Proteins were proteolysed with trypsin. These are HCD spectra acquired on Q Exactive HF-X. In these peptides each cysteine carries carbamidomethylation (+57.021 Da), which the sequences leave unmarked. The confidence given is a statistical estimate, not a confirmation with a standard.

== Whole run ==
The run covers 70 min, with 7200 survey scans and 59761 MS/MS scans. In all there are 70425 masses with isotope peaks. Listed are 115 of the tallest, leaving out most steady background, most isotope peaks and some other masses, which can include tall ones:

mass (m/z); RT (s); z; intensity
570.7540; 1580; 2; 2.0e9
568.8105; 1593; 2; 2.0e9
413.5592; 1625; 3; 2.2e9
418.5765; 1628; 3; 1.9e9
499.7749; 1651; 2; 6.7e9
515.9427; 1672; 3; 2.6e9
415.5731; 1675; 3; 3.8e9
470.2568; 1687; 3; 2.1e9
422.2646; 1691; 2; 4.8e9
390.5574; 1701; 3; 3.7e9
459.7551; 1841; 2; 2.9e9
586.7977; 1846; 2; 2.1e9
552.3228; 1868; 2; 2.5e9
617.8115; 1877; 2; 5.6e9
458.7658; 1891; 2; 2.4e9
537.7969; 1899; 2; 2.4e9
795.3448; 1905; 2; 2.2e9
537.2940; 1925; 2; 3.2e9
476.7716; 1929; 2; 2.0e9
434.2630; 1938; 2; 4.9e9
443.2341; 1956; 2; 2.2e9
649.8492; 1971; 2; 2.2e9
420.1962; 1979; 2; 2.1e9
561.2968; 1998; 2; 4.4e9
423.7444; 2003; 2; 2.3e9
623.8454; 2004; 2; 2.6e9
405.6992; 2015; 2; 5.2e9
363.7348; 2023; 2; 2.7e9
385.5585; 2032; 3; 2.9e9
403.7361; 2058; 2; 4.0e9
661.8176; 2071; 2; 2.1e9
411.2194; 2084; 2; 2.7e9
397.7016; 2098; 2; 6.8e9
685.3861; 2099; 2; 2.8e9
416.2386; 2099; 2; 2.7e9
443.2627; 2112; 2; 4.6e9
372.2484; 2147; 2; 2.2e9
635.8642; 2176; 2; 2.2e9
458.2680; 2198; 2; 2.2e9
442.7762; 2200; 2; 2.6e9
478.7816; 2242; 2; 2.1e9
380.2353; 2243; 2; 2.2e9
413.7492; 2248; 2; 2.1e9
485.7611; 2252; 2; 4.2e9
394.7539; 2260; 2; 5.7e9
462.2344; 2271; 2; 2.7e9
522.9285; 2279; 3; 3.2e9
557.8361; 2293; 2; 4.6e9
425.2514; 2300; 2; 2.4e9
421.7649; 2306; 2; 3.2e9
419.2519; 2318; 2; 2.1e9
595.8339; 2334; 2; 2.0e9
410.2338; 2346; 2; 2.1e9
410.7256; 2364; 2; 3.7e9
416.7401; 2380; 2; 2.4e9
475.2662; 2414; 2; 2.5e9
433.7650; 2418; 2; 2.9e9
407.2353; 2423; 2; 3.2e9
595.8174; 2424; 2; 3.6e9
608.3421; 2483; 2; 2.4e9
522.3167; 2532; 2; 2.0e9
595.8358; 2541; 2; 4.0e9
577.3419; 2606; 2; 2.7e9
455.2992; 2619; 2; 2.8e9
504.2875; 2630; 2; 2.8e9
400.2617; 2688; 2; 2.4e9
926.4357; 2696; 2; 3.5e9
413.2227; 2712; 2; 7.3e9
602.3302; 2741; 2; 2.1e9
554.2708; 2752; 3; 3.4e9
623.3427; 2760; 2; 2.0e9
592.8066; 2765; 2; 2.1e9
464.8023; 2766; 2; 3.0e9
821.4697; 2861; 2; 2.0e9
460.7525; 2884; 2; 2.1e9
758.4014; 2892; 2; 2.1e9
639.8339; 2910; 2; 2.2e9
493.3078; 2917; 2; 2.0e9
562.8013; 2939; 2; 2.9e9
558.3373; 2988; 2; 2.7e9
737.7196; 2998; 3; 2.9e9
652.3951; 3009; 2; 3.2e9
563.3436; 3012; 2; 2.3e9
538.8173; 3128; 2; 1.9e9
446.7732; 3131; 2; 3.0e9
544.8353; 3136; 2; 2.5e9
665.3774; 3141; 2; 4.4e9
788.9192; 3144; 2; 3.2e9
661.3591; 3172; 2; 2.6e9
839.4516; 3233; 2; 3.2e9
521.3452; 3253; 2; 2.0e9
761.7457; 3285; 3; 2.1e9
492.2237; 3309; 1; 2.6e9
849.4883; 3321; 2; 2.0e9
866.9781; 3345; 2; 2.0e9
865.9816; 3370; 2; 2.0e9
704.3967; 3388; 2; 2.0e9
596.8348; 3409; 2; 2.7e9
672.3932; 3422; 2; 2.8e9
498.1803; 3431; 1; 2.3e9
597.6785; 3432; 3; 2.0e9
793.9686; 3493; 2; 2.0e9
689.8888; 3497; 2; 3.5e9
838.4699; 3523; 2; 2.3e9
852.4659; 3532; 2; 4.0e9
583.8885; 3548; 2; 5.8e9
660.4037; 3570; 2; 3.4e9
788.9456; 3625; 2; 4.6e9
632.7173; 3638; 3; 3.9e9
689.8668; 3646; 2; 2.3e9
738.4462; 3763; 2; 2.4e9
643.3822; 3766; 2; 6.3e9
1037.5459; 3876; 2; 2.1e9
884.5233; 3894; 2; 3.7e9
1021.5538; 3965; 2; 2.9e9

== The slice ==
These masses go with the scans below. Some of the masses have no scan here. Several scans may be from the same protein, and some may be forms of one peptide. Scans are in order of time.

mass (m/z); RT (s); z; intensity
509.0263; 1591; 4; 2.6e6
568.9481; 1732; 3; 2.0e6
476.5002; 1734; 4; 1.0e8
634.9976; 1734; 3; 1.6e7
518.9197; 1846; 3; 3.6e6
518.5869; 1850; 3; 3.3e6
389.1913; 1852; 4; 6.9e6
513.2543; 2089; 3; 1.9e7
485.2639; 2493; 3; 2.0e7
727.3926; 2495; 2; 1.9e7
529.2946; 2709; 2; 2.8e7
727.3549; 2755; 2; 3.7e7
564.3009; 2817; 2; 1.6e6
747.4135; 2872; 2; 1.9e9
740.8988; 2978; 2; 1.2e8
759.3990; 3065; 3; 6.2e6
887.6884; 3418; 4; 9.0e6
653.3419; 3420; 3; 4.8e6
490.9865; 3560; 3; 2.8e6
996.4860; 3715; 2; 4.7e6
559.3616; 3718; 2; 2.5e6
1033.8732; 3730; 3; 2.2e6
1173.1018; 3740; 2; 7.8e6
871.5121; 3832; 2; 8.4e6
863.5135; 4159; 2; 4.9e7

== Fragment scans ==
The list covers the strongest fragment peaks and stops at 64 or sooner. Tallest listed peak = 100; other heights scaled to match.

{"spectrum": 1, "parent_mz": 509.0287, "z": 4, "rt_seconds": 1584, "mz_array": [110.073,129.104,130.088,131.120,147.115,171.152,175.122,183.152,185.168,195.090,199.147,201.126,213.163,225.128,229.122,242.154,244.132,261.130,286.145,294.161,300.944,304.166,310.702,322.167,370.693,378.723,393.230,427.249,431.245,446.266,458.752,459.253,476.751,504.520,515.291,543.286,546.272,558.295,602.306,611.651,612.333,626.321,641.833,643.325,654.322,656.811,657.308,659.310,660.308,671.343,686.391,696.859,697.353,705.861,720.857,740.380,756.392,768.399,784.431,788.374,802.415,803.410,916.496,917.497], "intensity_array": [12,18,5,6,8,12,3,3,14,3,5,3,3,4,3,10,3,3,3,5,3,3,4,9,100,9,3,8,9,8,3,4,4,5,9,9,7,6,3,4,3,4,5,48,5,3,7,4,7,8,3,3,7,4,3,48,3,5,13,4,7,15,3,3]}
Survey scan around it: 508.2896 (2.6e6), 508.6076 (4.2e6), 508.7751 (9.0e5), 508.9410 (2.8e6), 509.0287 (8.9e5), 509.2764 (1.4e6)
Ions assigned: none
Likeliest peptide: none found

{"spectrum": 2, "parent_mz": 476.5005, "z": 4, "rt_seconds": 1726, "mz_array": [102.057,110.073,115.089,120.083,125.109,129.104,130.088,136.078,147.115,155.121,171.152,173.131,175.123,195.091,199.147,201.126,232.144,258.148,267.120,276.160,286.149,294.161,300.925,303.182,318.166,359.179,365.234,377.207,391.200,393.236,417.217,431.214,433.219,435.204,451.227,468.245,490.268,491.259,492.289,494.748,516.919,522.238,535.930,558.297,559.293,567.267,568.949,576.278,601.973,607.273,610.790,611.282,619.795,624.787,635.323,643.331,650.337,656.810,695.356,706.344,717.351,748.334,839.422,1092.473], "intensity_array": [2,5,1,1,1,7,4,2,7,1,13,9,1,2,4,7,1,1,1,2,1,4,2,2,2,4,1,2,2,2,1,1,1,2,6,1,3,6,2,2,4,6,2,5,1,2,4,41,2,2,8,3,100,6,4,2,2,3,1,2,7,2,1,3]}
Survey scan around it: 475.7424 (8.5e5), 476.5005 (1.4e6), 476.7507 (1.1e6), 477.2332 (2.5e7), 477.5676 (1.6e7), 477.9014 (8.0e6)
Ions assigned:
- y1, 147.115
- y2, 276.160
- y5, 558.297
- y6, 695.356
- y10++, 607.273
- y11++, 656.810
- y12++, 706.344
- y13+++, 516.919
- y14+++, 535.930
- y15+++, 568.949
- y16+++, 601.973
- b2, 199.147
- y1-H2O, 129.104
- y1-NH3, 130.088
- y2-H2O, 258.148
- a2, 171.152
- imm. E, 102.057
- imm. H, 110.073
Likeliest peptide: VVVGHVVTCEQHPNAEK
Conf.: 99%

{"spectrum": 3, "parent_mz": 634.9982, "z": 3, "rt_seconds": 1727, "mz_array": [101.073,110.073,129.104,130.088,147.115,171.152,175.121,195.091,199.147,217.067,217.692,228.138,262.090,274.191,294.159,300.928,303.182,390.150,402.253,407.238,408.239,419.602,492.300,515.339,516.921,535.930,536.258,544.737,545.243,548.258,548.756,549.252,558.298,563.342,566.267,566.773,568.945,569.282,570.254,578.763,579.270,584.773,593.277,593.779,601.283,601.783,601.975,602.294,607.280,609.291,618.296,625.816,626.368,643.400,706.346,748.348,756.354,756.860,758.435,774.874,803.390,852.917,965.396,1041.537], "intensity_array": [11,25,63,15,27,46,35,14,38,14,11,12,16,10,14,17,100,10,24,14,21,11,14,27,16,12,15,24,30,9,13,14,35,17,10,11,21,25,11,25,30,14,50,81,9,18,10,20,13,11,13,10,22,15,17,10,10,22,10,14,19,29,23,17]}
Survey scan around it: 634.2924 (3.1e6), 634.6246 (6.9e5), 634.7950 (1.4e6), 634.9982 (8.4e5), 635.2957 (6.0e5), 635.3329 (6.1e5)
Same neutral mass as scan 2, at another charge and at about the same time. Recurring here: scan 2's b2, y1, y5, y10++, y12++, y14+++ and y16+++.
Ions assigned:
- y1, 147.115
- y5, 558.298
- y10++, 607.280
- y12++, 706.346
- y13++, 774.874
- y14++, 803.390
- y14+++, 535.930
- y15++, 852.917
- y16+++, 601.975
- b2, 199.147
- b5, 492.300
- y1-H2O, 129.104
- y1-NH3, 130.088
- a2, 171.152
- internal VGH, 294.159
- imm. Q, 101.073
- imm. H, 110.073
Likeliest peptide: VVVGHVVTCEQHPNAEK
Conf.: 90%
Likely co-fragmented peptide: M(ox)NQPHEEM(ox)NDQLQVR (3+, m/z 634.29): y1 175.121, b2 262.090, y2 274.191, b3 390.150, y3 402.253, y4 515.339, y5 643.400

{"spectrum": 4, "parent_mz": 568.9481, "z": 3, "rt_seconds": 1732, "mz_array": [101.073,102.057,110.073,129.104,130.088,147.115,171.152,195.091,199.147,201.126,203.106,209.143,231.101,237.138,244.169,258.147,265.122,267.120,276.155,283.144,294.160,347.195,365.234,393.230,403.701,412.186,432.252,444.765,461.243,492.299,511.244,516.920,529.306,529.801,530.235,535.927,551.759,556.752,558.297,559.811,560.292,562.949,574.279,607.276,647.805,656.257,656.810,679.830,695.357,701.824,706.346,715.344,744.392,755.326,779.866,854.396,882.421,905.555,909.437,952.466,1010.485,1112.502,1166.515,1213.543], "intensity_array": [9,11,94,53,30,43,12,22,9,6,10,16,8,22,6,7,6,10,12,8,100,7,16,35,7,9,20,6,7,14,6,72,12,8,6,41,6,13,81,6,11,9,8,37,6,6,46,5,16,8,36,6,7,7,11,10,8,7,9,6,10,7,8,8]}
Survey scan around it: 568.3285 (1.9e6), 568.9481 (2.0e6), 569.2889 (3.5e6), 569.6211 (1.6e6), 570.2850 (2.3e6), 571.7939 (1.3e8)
Compared with scan 3, the neutral mass is about 198.15 Da lighter. Recurring here: scan 3's y1, y5, y10++, y12++ and y14+++.
Ions assigned:
- y1, 147.115
- y3, 347.195
- y4, 461.243
- y5, 558.297
- y6, 695.357
- y8, 952.466
- y9, 1112.502
- y9++, 556.752
- y10, 1213.543
- y10++, 607.276
- y11++, 656.810
- y12++, 706.346
- y13+++, 516.920
- y14+++, 535.927
- b3, 294.160
- b4, 393.230
- b5, 492.299
- b8, 882.421
- b9, 1010.485
- b10++, 574.279
- b12++, 679.830
- b13++, 715.344
- b14++, 779.866
- y1-NH3, 130.088
- y2-H2O, 258.147
- y7-NH3++, 403.701
- y11-H2O++, 647.805
- a2, 129.104
- a4, 365.234
- precursor-H2O+++, 562.949
- internal VV-CO, 171.152
- internal GH, 195.091
- internal VV, 199.147
- internal VT, 201.126
- internal HV-CO, 209.143
- internal HV, 237.138
- internal PNA, 283.144
- internal PNAE, 412.186
- imm. Q, 101.073
- imm. E, 102.057
- imm. H, 110.073
Likeliest peptide: VGHVVTCEQHPNAEK
Conf.: 99%

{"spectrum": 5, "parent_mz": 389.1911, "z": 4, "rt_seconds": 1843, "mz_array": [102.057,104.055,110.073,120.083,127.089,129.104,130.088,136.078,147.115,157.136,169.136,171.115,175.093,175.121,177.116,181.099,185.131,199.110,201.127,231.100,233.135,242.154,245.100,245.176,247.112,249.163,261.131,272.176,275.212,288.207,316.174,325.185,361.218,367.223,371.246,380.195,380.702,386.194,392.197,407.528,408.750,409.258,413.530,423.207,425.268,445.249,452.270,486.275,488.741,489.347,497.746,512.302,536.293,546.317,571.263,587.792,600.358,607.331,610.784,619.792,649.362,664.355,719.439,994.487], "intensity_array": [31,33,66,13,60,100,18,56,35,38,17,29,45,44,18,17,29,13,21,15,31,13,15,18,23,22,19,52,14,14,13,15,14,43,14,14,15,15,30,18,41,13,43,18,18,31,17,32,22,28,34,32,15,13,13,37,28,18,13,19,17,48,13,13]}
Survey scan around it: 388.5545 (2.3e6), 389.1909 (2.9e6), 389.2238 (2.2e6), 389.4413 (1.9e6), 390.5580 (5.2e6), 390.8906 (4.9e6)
Ions assigned:
- y1, 175.121
- y2, 288.207
- y3, 425.268
- y4, 512.302
- y5, 649.362
- y5++, 325.185
- y8, 994.487
- y8++, 497.746
- y9++, 571.263
- y10++, 619.792
- y10+++, 413.530
- b2, 185.131
- b3, 316.174
- y6-H2O++, 380.702
- y8-H2O++, 488.741
- y10-CH4SO++, 587.792
- y10-H2O++, 610.784
- a2, 157.136
- imm. E, 102.057
- imm. M, 104.055
- imm. H, 110.073
Likeliest peptide: LAMPM(ox)SEEHSHLR
Conf.: 99%

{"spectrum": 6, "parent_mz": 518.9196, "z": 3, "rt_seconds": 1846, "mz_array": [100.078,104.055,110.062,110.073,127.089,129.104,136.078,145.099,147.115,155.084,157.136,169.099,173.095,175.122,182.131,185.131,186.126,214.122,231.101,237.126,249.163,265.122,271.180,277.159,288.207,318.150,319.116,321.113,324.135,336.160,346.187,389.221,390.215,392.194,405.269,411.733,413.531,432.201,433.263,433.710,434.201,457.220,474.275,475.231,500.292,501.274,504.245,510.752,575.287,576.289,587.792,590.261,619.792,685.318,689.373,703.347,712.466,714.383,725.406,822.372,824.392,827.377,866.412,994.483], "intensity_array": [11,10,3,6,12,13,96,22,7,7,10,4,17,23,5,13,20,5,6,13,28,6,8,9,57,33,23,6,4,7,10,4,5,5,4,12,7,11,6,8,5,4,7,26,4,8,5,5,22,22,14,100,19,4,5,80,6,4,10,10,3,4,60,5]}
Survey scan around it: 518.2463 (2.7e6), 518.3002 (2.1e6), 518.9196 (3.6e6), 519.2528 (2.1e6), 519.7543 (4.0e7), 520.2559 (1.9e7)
Ions assigned:
- y1, 175.122
- y2, 288.207
- y8, 994.483
- y10++, 619.792
- y10+++, 413.531
- y11++, 685.318
- b2, 185.131
- y2-NH3, 271.180
- y10-CH4SO++, 587.792
- a2, 157.136
- imm. M, 104.055
- imm. H, 110.073
Likeliest peptide: LAMPM(ox)SEEHSHLR picked at isotope +1
Conf.: 70%

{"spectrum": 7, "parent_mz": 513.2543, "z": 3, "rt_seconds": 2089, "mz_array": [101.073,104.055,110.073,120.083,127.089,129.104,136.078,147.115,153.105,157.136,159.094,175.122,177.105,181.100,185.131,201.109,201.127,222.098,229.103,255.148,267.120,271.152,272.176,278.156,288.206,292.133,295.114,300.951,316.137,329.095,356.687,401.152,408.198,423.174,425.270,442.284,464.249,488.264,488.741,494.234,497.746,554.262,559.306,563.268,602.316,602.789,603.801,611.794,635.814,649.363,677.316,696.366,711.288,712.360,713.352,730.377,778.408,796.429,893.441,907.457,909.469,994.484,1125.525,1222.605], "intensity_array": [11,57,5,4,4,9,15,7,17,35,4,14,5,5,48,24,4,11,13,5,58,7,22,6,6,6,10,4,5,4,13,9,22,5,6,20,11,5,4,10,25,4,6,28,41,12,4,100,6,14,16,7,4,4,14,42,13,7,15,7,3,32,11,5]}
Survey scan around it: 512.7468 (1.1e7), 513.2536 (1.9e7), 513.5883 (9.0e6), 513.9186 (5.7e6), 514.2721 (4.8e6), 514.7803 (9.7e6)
Relative to scan 5, this peptide measures about 15.99 Da lighter. The peaks in common include scan 5's b2, y1, y2, y3, y5, y8 and y8++. Moved by the same mass, divided by the ion's charge: that scan's y9++ to 563.268, y10++ to 611.794, y10+++ to 408.198.
Ions assigned:
- y1, 175.122
- y2, 288.206
- y3, 425.270
- y5, 649.363
- y6, 778.408
- y7, 907.457
- y8, 994.484
- y8++, 497.746
- y9, 1125.525
- y9++, 563.268
- y10++, 611.794
- y10+++, 408.198
- y11++, 677.316
- b2, 185.131
- y8-H2O++, 488.741
- y9-H2O++, 554.262
- y10-H2O++, 602.789
- a2, 157.136
- internal MP-CO, 201.109
- internal MP, 229.103
- internal PMS, 316.137
- internal PMSEEH, 711.288
- imm. M, 104.055
- imm. H, 110.073
Likeliest peptide: LAMPMSEEHSHLR
Conf.: 99%
Likely co-fragmented peptide: MYQCGLPR (2+, m/z 512.75): y2 272.176, b2 295.114, b3 423.174, y4 442.284, y5 602.316, y6 730.377, y7 893.441

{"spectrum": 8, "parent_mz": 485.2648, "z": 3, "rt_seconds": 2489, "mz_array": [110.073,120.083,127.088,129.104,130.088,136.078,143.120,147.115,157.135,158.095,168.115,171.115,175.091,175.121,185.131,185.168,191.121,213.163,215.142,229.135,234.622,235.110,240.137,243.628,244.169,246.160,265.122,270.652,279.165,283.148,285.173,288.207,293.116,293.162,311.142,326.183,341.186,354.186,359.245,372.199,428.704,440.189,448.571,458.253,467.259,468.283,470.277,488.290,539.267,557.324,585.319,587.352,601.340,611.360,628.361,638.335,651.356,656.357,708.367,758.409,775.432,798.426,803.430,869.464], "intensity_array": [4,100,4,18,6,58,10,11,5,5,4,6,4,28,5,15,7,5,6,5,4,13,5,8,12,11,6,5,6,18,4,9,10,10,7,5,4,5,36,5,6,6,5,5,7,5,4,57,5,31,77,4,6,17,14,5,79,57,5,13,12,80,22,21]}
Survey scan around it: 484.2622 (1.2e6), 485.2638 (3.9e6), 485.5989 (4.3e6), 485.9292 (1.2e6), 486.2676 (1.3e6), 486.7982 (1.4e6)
Ions assigned:
- y1, 175.121
- y2, 246.160
- y3, 359.245
- y4, 488.290
- y5, 651.356
- y5++, 326.183
- y6, 798.426
- y7, 869.464
- b2, 285.173
- b4++, 243.628
- b5, 585.319
- b5++, 293.162
- b6, 656.357
- b7, 803.430
- y1-NH3, 158.095
- y2-NH3, 229.135
- y4-H2O, 470.277
- b4-H2O++, 234.622
- b9-H2O++, 539.267
- a5, 557.324
- a6, 628.361
- a7, 775.432
- internal VA-CO, 143.120
- internal IA-CO, 157.135
- internal VA, 171.115
- internal IA, 185.131
- internal YE-CO, 265.122
- internal FY-CO, 283.148
- internal YE, 293.116
- internal FY, 311.142
- internal FYE, 440.189
- imm. F, 120.083
- imm. Y, 136.078
Likeliest peptide: RQSNVAFYEIAR
Conf.: 99%

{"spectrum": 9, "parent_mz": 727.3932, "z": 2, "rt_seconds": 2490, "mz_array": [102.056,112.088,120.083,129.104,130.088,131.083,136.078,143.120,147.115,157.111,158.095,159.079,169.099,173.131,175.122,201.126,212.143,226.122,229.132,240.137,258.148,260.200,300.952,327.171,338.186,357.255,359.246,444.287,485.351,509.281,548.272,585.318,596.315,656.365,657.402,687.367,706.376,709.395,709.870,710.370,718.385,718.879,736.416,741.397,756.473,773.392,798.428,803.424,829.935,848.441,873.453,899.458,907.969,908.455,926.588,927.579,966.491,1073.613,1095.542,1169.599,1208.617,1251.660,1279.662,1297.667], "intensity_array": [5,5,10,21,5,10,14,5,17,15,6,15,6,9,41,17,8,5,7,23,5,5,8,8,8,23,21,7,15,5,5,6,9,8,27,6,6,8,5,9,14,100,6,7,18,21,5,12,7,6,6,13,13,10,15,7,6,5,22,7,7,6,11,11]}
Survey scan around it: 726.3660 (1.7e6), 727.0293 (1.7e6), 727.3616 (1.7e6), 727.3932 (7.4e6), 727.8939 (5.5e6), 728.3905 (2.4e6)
The same neutral mass as scan 8, at another charge and at about the same time. Recurring here: that scan's b5, b6, b7, y1, y3 and y6.
Ions assigned:
- y1, 175.122
- y3, 359.246
- y6, 798.428
- y10, 1169.599
- y11, 1297.667
- b5, 585.318
- b6, 656.365
- b7, 803.424
- b8, 966.491
- b9, 1095.542
- b9++, 548.272
- b10, 1208.617
- b11, 1279.662
- y1-H2O, 157.111
- y1-NH3, 158.095
- y2-NH3, 229.132
- a11, 1251.660
- precursor-H2O++, 718.385
- precursor-NH3++, 718.879
- imm. E, 102.056
- imm. R-NH3, 112.088
- imm. F, 120.083
- imm. Y, 136.078
Likeliest peptide: RQSNVAFYEIAR
Conf.: 99%

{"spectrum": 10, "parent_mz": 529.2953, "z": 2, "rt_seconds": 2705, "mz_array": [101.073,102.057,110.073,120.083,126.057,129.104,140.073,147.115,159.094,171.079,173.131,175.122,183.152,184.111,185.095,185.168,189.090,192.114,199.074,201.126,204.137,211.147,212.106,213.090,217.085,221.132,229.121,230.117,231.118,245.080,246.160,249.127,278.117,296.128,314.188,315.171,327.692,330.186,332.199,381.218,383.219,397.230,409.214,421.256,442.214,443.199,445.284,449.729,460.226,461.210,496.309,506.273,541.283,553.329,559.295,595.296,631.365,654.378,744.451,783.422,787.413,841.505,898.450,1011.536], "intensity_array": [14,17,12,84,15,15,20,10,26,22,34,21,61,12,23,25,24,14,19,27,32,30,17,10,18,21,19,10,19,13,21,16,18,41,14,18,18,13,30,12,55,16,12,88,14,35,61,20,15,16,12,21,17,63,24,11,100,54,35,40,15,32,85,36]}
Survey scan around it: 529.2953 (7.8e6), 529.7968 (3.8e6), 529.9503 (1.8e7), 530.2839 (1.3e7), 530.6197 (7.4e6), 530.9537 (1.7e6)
Ions assigned:
- y1, 147.115
- y2, 204.137
- y3, 332.199
- y4, 445.284
- y5, 631.365
- y6, 744.451
- y7, 841.505
- y7++, 421.256
- b2, 217.085
- y1-H2O, 129.104
- y3-H2O, 314.188
- y3-NH3, 315.171
- b2-H2O, 199.074
- b3-H2O, 296.128
- b4-H2O, 409.214
- b5-H2O, 595.296
- a1, 102.057
- a2, 189.090
- internal PLW, 397.230
- imm. Q, 101.073
- imm. W, 159.094
Likeliest peptide: ESPLWLQGK
Conf.: 99%

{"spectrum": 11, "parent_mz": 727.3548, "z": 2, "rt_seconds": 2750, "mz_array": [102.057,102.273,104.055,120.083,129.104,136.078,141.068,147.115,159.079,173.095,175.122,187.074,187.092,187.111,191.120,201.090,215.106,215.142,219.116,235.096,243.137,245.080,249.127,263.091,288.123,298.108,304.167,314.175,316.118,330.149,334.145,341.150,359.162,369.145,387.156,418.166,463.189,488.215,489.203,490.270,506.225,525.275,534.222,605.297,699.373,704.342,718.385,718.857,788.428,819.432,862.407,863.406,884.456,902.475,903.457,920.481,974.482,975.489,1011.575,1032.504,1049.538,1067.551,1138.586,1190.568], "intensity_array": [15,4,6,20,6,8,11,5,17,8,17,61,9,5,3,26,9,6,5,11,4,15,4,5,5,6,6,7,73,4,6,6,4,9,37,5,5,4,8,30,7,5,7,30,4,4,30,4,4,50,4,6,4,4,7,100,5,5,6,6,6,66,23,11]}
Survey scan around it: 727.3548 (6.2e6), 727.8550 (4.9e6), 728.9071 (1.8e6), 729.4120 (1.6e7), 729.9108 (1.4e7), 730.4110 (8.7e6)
Ions assigned:
- y1, 175.122
- y2, 304.167
- y4, 490.270
- y5, 605.297
- y6, 718.385
- y7, 819.432
- y8, 920.481
- y9, 1067.551
- y10, 1138.586
- b2, 187.074
- b3, 316.118
- b4, 387.156
- b5, 534.222
- y8-H2O, 902.475
- y8-NH3, 903.457
- y9-H2O, 1049.538
- y9-H2O++, 525.275
- b3-H2O, 298.108
- b4-H2O, 369.145
- a2, 159.079
- a3, 288.123
- a4, 359.162
- internal EA-CO, 173.095
- internal SV, 187.111
- internal AF-CO, 191.120
- internal EA, 201.090
- internal TL, 215.142
- internal AF, 219.116
- internal DE, 245.080
- internal FT, 249.127
- internal DEAF, 463.189
- imm. E, 102.057
- imm. F, 120.083
Likeliest peptide: ADEAFTTLDSVER
Conf.: 99%

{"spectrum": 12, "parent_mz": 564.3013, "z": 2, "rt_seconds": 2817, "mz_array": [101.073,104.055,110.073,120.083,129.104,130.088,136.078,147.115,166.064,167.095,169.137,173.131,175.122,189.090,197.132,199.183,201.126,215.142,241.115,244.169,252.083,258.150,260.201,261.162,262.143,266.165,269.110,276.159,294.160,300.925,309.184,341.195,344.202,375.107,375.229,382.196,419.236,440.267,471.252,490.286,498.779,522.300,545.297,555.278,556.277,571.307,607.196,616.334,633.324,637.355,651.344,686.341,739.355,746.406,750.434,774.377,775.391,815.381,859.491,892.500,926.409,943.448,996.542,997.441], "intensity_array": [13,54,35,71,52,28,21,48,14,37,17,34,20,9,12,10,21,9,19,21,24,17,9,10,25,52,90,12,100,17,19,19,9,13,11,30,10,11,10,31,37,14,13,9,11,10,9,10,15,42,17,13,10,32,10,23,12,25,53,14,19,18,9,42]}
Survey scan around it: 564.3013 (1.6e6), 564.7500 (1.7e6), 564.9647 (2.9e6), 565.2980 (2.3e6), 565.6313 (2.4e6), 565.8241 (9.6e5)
Ions assigned: none
Likeliest peptide: unidentified

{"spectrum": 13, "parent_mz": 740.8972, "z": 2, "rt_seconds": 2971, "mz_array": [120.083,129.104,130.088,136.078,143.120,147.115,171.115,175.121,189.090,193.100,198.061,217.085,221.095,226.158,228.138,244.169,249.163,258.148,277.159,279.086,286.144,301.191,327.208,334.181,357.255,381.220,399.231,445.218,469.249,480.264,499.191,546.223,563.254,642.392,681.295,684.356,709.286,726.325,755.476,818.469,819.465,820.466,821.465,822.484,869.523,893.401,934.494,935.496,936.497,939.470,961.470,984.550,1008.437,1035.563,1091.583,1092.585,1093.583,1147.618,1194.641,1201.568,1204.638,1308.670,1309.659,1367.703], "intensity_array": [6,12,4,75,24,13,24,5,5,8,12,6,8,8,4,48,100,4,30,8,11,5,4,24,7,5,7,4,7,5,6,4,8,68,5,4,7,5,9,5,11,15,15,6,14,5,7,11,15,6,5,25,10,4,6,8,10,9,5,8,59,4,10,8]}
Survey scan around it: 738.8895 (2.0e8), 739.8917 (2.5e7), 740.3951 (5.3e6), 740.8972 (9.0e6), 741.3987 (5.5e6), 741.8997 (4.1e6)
Ions assigned:
- y1, 147.115
- y2, 244.169
- y3, 357.255
- y6, 642.392
- y7, 755.476
- y8, 869.523
- y9, 984.550
- y10, 1147.618
- y11, 1204.638
- y12, 1367.703
- y12++, 684.356
- b2, 277.159
- b3, 334.181
- b6, 726.325
- y1-H2O, 129.104
- y1-NH3, 130.088
- y2-H2O, 226.158
- b6-NH3, 709.286
- a2, 249.163
- internal ST, 189.090
- internal YG-CO, 193.100
- internal YG, 221.095
- internal NL, 228.138
- internal PST, 286.144
- internal LPST, 399.231
- internal YGYD, 499.191
- imm. Y, 136.078
Likeliest peptide: IYGYDNLPSTLPK
Conf.: 99%

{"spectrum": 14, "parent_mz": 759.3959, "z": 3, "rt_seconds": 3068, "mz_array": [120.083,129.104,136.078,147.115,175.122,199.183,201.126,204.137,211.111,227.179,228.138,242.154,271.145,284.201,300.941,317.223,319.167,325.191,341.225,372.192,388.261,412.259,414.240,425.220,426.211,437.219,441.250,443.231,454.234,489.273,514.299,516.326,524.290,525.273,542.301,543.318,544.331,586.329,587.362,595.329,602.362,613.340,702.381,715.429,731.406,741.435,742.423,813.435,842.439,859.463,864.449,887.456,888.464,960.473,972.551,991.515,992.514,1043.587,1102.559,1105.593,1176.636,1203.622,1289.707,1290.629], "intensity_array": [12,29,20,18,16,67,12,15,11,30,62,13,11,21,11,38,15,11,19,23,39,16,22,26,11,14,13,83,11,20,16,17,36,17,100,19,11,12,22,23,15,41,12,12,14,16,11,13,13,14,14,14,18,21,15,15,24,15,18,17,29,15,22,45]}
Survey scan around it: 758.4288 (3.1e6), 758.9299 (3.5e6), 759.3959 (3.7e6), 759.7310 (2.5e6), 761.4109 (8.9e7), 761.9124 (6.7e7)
Ions assigned:
- y1, 147.115
- y2, 204.137
- y3, 319.167
- y5, 489.273
- y6, 602.362
- y7, 731.406
- y8, 859.463
- y9, 972.551
- y10, 1043.587
- y11, 1203.622
- b8, 813.435
- b9, 960.473
- y1-H2O, 129.104
- y4-H2O, 414.240
- y8-NH3, 842.439
Likeliest peptide: LRGEVSNGM(ox)ICALQELGIDGK
Conf.: 99%
Likely co-fragmented peptide: VQIAIQNQAIFDR (2+, m/z 758.43): y1 175.122, b2 228.138, b3 341.225, b4 412.259, y3 437.219, y8 991.515

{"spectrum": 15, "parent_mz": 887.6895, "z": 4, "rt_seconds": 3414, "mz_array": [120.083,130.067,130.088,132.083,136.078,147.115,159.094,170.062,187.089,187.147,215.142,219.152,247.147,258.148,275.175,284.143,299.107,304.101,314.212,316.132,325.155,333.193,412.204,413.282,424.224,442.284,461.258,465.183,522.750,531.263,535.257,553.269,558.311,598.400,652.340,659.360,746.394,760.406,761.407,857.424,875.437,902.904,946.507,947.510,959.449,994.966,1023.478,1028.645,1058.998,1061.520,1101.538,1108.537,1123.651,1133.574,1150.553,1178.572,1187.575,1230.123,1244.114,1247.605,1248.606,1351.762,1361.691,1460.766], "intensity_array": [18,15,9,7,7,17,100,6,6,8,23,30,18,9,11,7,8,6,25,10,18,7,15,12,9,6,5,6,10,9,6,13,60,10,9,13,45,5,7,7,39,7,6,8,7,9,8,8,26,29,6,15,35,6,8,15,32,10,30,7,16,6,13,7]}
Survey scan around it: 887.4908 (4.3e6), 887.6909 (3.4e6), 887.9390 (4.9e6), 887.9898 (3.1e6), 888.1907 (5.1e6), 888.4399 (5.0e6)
Ions assigned:
- y1, 147.115
- y2, 275.175
- y3, 461.258
- y4, 558.311
- y5, 659.360
- y6, 746.394
- y7, 875.437
- y8, 1061.520
- y8++, 531.263
- b2, 247.147
- b15++, 902.904
- b16++, 959.449
- b17++, 994.966
- b18++, 1023.478
- b19++, 1058.998
- b20++, 1108.537
- b22++, 1187.575
- b23++, 1244.114
- y1-NH3, 130.088
- y2-NH3, 258.148
- y7-H2O, 857.424
- y8-NH3++, 522.750
- b21-NH3++, 1150.553
- b22-H2O++, 1178.572
- a2, 219.152
- internal PW, 284.143
- internal WE, 316.132
- internal PWQ, 412.204
- imm. F, 120.083
- imm. Y, 136.078
- imm. W, 159.094
Likeliest peptide: VFYGNETDRPTEEEHLAGAVTGLWESTPWQK
Conf.: 99%
Likely co-fragmented peptide: TLVVIDDASVNAEISAR (2+, m/z 886.99): b2 215.142, b3 314.212, y3 333.193, b4 413.282, y7 760.406, y9 946.507, y12 1247.605

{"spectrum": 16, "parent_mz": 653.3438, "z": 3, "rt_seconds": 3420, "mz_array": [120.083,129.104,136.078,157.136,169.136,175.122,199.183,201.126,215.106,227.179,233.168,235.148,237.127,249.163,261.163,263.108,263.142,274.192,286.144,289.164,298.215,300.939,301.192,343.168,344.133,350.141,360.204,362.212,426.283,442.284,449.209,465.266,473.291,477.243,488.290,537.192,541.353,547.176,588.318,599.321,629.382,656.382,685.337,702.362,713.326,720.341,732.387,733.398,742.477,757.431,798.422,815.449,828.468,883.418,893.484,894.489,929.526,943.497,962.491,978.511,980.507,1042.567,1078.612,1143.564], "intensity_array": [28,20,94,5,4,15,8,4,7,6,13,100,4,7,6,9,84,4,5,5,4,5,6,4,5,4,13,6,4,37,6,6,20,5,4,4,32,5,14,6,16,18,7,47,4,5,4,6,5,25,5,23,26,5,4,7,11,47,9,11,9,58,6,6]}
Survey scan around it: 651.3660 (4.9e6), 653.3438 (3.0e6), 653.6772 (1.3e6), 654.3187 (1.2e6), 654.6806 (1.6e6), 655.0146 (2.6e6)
Ions assigned:
- y1, 175.122
- y2, 289.164
- y3, 360.204
- y4, 473.291
- y5, 588.318
- y6, 702.362
- y7, 815.449
- y8, 978.511
- b2, 261.163
- b6, 732.387
- b8, 980.507
- b9, 1143.564
- y6-NH3, 685.337
- y6-NH3++, 343.168
- y7-NH3, 798.422
- b4-NH3++, 235.148
- b8-H2O, 962.491
- a2, 233.168
- internal DF, 263.108
- internal PMD, 344.133
- imm. F, 120.083
- imm. Y, 136.078
Likeliest peptide: FIKPMDFTYLNDLANR
Conf.: 99%

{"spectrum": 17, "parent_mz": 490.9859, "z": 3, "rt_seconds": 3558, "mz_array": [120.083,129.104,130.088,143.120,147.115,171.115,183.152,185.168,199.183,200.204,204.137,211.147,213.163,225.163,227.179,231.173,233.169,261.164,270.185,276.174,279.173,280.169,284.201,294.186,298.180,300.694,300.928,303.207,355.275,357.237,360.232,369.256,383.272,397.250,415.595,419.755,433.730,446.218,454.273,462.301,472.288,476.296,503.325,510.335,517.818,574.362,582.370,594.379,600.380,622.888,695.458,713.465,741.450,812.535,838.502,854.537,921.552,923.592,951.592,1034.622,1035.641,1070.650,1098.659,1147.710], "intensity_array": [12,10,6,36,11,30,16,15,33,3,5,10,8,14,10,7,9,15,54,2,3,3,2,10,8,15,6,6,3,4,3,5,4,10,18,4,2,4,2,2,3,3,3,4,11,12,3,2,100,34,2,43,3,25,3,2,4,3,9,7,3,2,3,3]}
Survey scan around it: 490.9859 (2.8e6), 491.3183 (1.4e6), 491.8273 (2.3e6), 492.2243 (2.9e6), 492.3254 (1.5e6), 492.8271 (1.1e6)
Ions assigned:
- y1, 147.115
- y2, 294.186
- y3++, 204.137
- y8, 1034.622
- y8++, 517.818
- y9, 1147.710
- y9++, 574.362
- y10++, 622.888
- y10+++, 415.595
- b2, 227.179
- y1-H2O, 129.104
- y1-NH3, 130.088
- y2-H2O, 276.174
- a2, 199.183
- internal PLLNR, 594.379
- imm. F, 120.083
Likeliest peptide: LLPLLNRPFIFK
Conf.: 99%

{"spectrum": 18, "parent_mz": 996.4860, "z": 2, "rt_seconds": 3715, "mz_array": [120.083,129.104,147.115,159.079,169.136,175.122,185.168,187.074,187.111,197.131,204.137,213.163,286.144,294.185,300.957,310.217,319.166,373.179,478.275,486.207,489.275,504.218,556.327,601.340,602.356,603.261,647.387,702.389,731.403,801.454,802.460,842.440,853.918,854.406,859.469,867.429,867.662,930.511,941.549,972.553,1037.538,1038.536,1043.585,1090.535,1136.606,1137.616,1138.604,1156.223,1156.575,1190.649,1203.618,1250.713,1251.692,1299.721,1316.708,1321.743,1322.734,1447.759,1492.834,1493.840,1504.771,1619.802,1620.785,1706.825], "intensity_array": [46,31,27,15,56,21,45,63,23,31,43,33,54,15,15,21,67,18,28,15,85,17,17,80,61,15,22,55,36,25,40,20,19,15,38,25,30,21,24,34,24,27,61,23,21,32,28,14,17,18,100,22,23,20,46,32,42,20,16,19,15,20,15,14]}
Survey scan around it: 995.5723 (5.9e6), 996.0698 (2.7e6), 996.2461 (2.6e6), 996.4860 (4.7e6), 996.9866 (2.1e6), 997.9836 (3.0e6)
Compared with scan 14, the neutral mass is about 284.21 Da lighter. Shared peaks include scan 14's y3, y5, y6, y7, y8, y9, y10 and y11.
Ions assigned:
- y1, 147.115
- y2, 204.137
- y3, 319.166
- y5, 489.275
- y6, 602.356
- y7, 731.403
- y8, 859.469
- y9, 972.553
- y10, 1043.585
- y11, 1203.618
- y12, 1316.708
- y13, 1447.759
- y14, 1504.771
- y15, 1619.802
- y16, 1706.825
- y16++, 853.918
- b2, 187.074
- b3, 286.144
- b4, 373.179
- y1-H2O, 129.104
- y2-NH3, 187.111
- y8-NH3, 842.440
- a2, 159.079
Likeliest peptide: GEVSN(deam)GMICALQELGIDGK
Conf.: 99%

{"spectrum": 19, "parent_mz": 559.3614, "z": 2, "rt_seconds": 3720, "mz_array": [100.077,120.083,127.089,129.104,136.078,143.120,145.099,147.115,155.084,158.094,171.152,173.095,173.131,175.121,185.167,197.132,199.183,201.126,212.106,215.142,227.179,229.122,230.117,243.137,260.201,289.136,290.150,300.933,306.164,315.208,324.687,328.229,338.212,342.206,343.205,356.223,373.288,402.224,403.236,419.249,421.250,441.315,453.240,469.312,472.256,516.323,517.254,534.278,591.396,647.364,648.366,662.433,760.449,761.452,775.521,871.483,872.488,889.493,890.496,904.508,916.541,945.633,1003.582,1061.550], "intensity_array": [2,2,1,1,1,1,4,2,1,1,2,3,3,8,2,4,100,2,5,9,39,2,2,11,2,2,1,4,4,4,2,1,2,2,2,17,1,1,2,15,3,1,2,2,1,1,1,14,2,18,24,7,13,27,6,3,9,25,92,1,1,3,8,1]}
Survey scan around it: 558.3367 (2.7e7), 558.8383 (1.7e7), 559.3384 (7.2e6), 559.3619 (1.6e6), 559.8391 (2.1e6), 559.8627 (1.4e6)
Ions assigned:
- y1, 147.115
- y2, 260.201
- y3, 373.288
- y5, 591.396
- y6, 662.433
- y7, 775.521
- y9, 945.633
- b2, 173.095
- b3, 230.117
- b4, 343.205
- y1-H2O, 129.104
- b2-H2O, 155.084
- b3-H2O, 212.106
- a2, 145.099
- a4, 315.208
- imm. F, 120.083
Likeliest peptide: ATGLIAAFLIK
Conf.: 90%

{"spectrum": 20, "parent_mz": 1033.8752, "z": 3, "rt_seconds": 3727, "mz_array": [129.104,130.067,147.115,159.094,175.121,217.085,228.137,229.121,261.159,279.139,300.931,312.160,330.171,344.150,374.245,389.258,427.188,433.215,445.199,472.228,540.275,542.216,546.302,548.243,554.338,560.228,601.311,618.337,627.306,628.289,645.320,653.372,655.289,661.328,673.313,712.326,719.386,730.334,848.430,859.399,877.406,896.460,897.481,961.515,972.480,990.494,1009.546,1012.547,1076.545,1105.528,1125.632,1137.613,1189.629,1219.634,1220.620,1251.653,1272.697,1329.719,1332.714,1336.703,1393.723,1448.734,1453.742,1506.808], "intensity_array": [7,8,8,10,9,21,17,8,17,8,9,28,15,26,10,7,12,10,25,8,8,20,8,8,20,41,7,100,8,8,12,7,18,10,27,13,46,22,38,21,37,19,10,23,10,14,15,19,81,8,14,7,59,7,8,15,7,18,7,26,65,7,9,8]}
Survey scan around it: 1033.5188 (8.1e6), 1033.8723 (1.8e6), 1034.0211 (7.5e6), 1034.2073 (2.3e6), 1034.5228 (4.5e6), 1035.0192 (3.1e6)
Ions assigned:
- y1, 175.121
- y3, 389.258
- y5, 653.372
- y7, 896.460
- y8, 1009.546
- y9, 1137.613
- y10, 1251.653
- b2, 228.137
- b13, 1219.634
- b14, 1332.714
- b13-H2O++, 601.311
- b27-H2O++, 1453.742
- imm. W, 159.094
Likeliest peptide: VQLGLADAHGDAAIDWTLNQLNETYTLR picked at isotope +1
Conf.: 90%

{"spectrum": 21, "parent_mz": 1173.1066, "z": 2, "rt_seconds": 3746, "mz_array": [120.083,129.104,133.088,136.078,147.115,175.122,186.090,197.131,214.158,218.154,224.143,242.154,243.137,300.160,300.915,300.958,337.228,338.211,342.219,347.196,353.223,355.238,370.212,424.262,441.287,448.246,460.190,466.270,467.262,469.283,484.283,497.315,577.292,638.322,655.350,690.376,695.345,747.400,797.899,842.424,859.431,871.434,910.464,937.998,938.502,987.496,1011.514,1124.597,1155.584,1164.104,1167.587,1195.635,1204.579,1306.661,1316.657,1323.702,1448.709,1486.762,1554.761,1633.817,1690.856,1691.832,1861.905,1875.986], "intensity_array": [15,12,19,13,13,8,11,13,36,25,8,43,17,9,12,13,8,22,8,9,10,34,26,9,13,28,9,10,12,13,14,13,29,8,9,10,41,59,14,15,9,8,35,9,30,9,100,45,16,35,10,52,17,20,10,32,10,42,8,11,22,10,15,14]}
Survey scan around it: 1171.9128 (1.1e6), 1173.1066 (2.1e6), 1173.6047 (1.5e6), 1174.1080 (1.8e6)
Ions assigned:
- y1, 147.115
- y2, 218.154
- y3, 347.196
- y4, 448.246
- y5, 577.292
- y6, 690.376
- y7, 747.400
- y8, 910.464
- y9, 1011.514
- y10, 1124.597
- y11, 1195.635
- y12, 1323.702
- y13, 1486.762
- y15, 1690.856
- y17, 1861.905
- b2, 242.154
- b3, 355.238
- b4, 484.283
- b6, 655.350
- y1-H2O, 129.104
- y12-NH3, 1306.661
- b2-H2O, 224.143
- b3-H2O, 337.228
- b3-NH3, 338.211
- b4-H2O, 466.270
- b4-NH3, 467.262
- b6-NH3, 638.322
- b7-NH3, 695.345
- b8-NH3, 842.424
- b11-NH3, 1204.579
- a2, 214.158
- precursor-H2O++, 1164.104
- internal LE, 243.137
- internal LEG, 300.160
- imm. F, 120.083
- imm. Y, 136.078
Likeliest peptide: QLLEGNGFYQAITYGLETEAK
Conf.: 99%

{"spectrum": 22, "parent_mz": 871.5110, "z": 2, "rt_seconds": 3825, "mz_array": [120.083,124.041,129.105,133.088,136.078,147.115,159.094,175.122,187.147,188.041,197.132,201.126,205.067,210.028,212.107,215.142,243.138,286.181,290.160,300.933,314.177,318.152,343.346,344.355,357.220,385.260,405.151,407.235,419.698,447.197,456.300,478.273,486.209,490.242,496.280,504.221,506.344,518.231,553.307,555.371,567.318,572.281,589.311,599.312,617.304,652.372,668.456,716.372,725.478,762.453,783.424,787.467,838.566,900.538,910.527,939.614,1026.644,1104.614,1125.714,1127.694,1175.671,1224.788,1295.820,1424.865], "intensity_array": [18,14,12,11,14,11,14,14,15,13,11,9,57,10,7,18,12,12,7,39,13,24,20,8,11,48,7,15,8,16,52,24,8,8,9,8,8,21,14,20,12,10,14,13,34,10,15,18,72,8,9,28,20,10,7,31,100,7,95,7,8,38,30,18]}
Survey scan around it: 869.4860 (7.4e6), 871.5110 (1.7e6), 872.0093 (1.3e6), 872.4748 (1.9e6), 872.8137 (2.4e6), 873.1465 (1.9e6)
Ions assigned:
- y1, 175.122
- y3, 385.260
- y4, 456.300
- y5, 555.371
- y6, 668.456
- y7, 725.478
- y8, 838.566
- y9, 939.614
- y10, 1026.644
- y11, 1125.714
- y12, 1224.788
- y13, 1295.820
- y14, 1424.865
- b2, 205.067
- b3, 318.152
- b4, 447.197
- b5, 518.231
- b6, 617.304
- b7, 716.372
- b6-CH4SO, 553.307
- b7-CH4SO, 652.372
- a3, 290.160
- a5, 490.242
- a6, 589.311
- internal TL-CO, 187.147
- internal TL-H2O, 197.132
- internal TL, 215.142
- internal IE, 243.138
- internal VVS, 286.181
- internal IEA, 314.177
- internal AVVS, 357.220
Likeliest peptide: GM(ox)IEAVVSTLGLVAPLR
Conf.: 99%

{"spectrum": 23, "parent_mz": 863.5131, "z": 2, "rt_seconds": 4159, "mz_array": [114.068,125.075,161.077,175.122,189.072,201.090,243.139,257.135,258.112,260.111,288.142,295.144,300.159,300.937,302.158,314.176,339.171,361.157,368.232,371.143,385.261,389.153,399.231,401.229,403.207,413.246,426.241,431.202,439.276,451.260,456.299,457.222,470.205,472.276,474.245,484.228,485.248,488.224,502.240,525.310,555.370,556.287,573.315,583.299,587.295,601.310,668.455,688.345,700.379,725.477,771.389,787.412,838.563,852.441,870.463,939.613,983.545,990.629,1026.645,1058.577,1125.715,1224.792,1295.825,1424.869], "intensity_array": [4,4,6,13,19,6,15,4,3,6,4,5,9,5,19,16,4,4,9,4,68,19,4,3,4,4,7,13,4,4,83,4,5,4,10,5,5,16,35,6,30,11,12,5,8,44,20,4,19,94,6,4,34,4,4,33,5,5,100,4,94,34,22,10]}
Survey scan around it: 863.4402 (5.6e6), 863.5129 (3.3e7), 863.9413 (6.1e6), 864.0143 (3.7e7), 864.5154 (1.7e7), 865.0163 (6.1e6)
Compared with scan 22, the neutral mass is about 16.00 Da lighter. Recurring here: scan 22's y7, y8, y9, y10, y11, y12, y13 and y14. Shifted by that mass: scan 22's b2 to 189.072, b3 to 302.158, b4 to 431.202, b5 to 502.240, b6 to 601.310.
Ions assigned:
- y1, 175.122
- y3, 385.261
- y4, 456.299
- y5, 555.370
- y6, 668.455
- y7, 725.477
- y8, 838.563
- y9, 939.613
- y10, 1026.645
- y11, 1125.715
- y12, 1224.792
- y13, 1295.825
- y14, 1424.869
- b2, 189.072
- b3, 302.158
- b4, 431.202
- b5, 502.240
- b6, 601.310
- b7, 700.379
- b8, 787.412
- b11, 1058.577
- y3-NH3, 368.232
- y4-NH3, 439.276
- b5-H2O, 484.228
- b6-H2O, 583.299
- b10-H2O, 983.545
- a2, 161.077
- a4, 403.207
- a5, 474.245
- a6, 573.315
- internal EA, 201.090
- internal IE, 243.139
- internal EAV, 300.159
- internal IEA, 314.176
- internal EAVV, 399.231
- internal IEAV, 413.246
Likeliest peptide: GMIEAVVSTLGLVAPLR
Conf.: 99%

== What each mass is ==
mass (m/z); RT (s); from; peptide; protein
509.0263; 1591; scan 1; not assigned; -
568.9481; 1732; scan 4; VGHVVTCEQHPNAEK; pheT
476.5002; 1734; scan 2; VVVGHVVTCEQHPNAEK; pheT
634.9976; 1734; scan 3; VVVGHVVTCEQHPNAEK; pheT
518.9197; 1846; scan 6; LAMPM(ox)SEEHSHLR picked at isotope +1 (uncertain); pheT, if the peptide is right
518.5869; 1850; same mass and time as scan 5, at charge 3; LAMPM(ox)SEEHSHLR; pheT
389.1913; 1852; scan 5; LAMPM(ox)SEEHSHLR; pheT
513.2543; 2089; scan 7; LAMPMSEEHSHLR; pheT
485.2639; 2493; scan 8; RQSNVAFYEIAR; pheT
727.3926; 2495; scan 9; RQSNVAFYEIAR; pheT
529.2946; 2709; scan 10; ESPLWLQGK; pheT
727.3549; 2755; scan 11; ADEAFTTLDSVER; pheT
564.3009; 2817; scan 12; not assigned; -
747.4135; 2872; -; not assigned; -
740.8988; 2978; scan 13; IYGYDNLPSTLPK; pheT
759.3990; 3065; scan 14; LRGEVSNGM(ox)ICALQELGIDGK; pheT
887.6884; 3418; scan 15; VFYGNETDRPTEEEHLAGAVTGLWESTPWQK; pheT
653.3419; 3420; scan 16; FIKPMDFTYLNDLANR; dxs
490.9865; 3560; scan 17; LLPLLNRPFIFK; Saccharopine dehydrogenase NADP binding domain-containing protein (A0A1D2L6B2)
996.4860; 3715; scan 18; GEVSN(deam)GMICALQELGIDGK; pheT
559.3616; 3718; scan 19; ATGLIAAFLIK; Saccharopine dehydrogenase NADP binding domain-containing protein (A0A1D2L6B2)
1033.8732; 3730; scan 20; VQLGLADAHGDAAIDWTLNQLNETYTLR picked at isotope +1; Saccharopine dehydrogenase NADP binding domain-containing protein (A0A1D2L6B2)
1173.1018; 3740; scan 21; QLLEGNGFYQAITYGLETEAK; pheT
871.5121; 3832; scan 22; GM(ox)IEAVVSTLGLVAPLR; pheT
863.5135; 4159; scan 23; GMIEAVVSTLGLVAPLR; pheT

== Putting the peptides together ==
- Scans 2, 3, 4, 5, 7, 8, 9, 10, 11, 13, 14, 15, 18, 21, 22 and 23: 12 peptides of Phenylalanine--tRNA ligase beta subunit (pheT, A0A1D2L887). These scans cover residues 46-62, 111-131, 238-246, 293-305, 477-489, 509-529, 543-555, 573-615 and 627-643 of its 802 residues. Scan 6 may belong here too.
- Scans 17, 19 and 20: 3 peptides of Saccharopine dehydrogenase NADP binding domain-containing protein (CNY62_00770, A0A1D2L6B2). These scans cover residues 152-179, 246-257 and 300-310 of its 343 residues.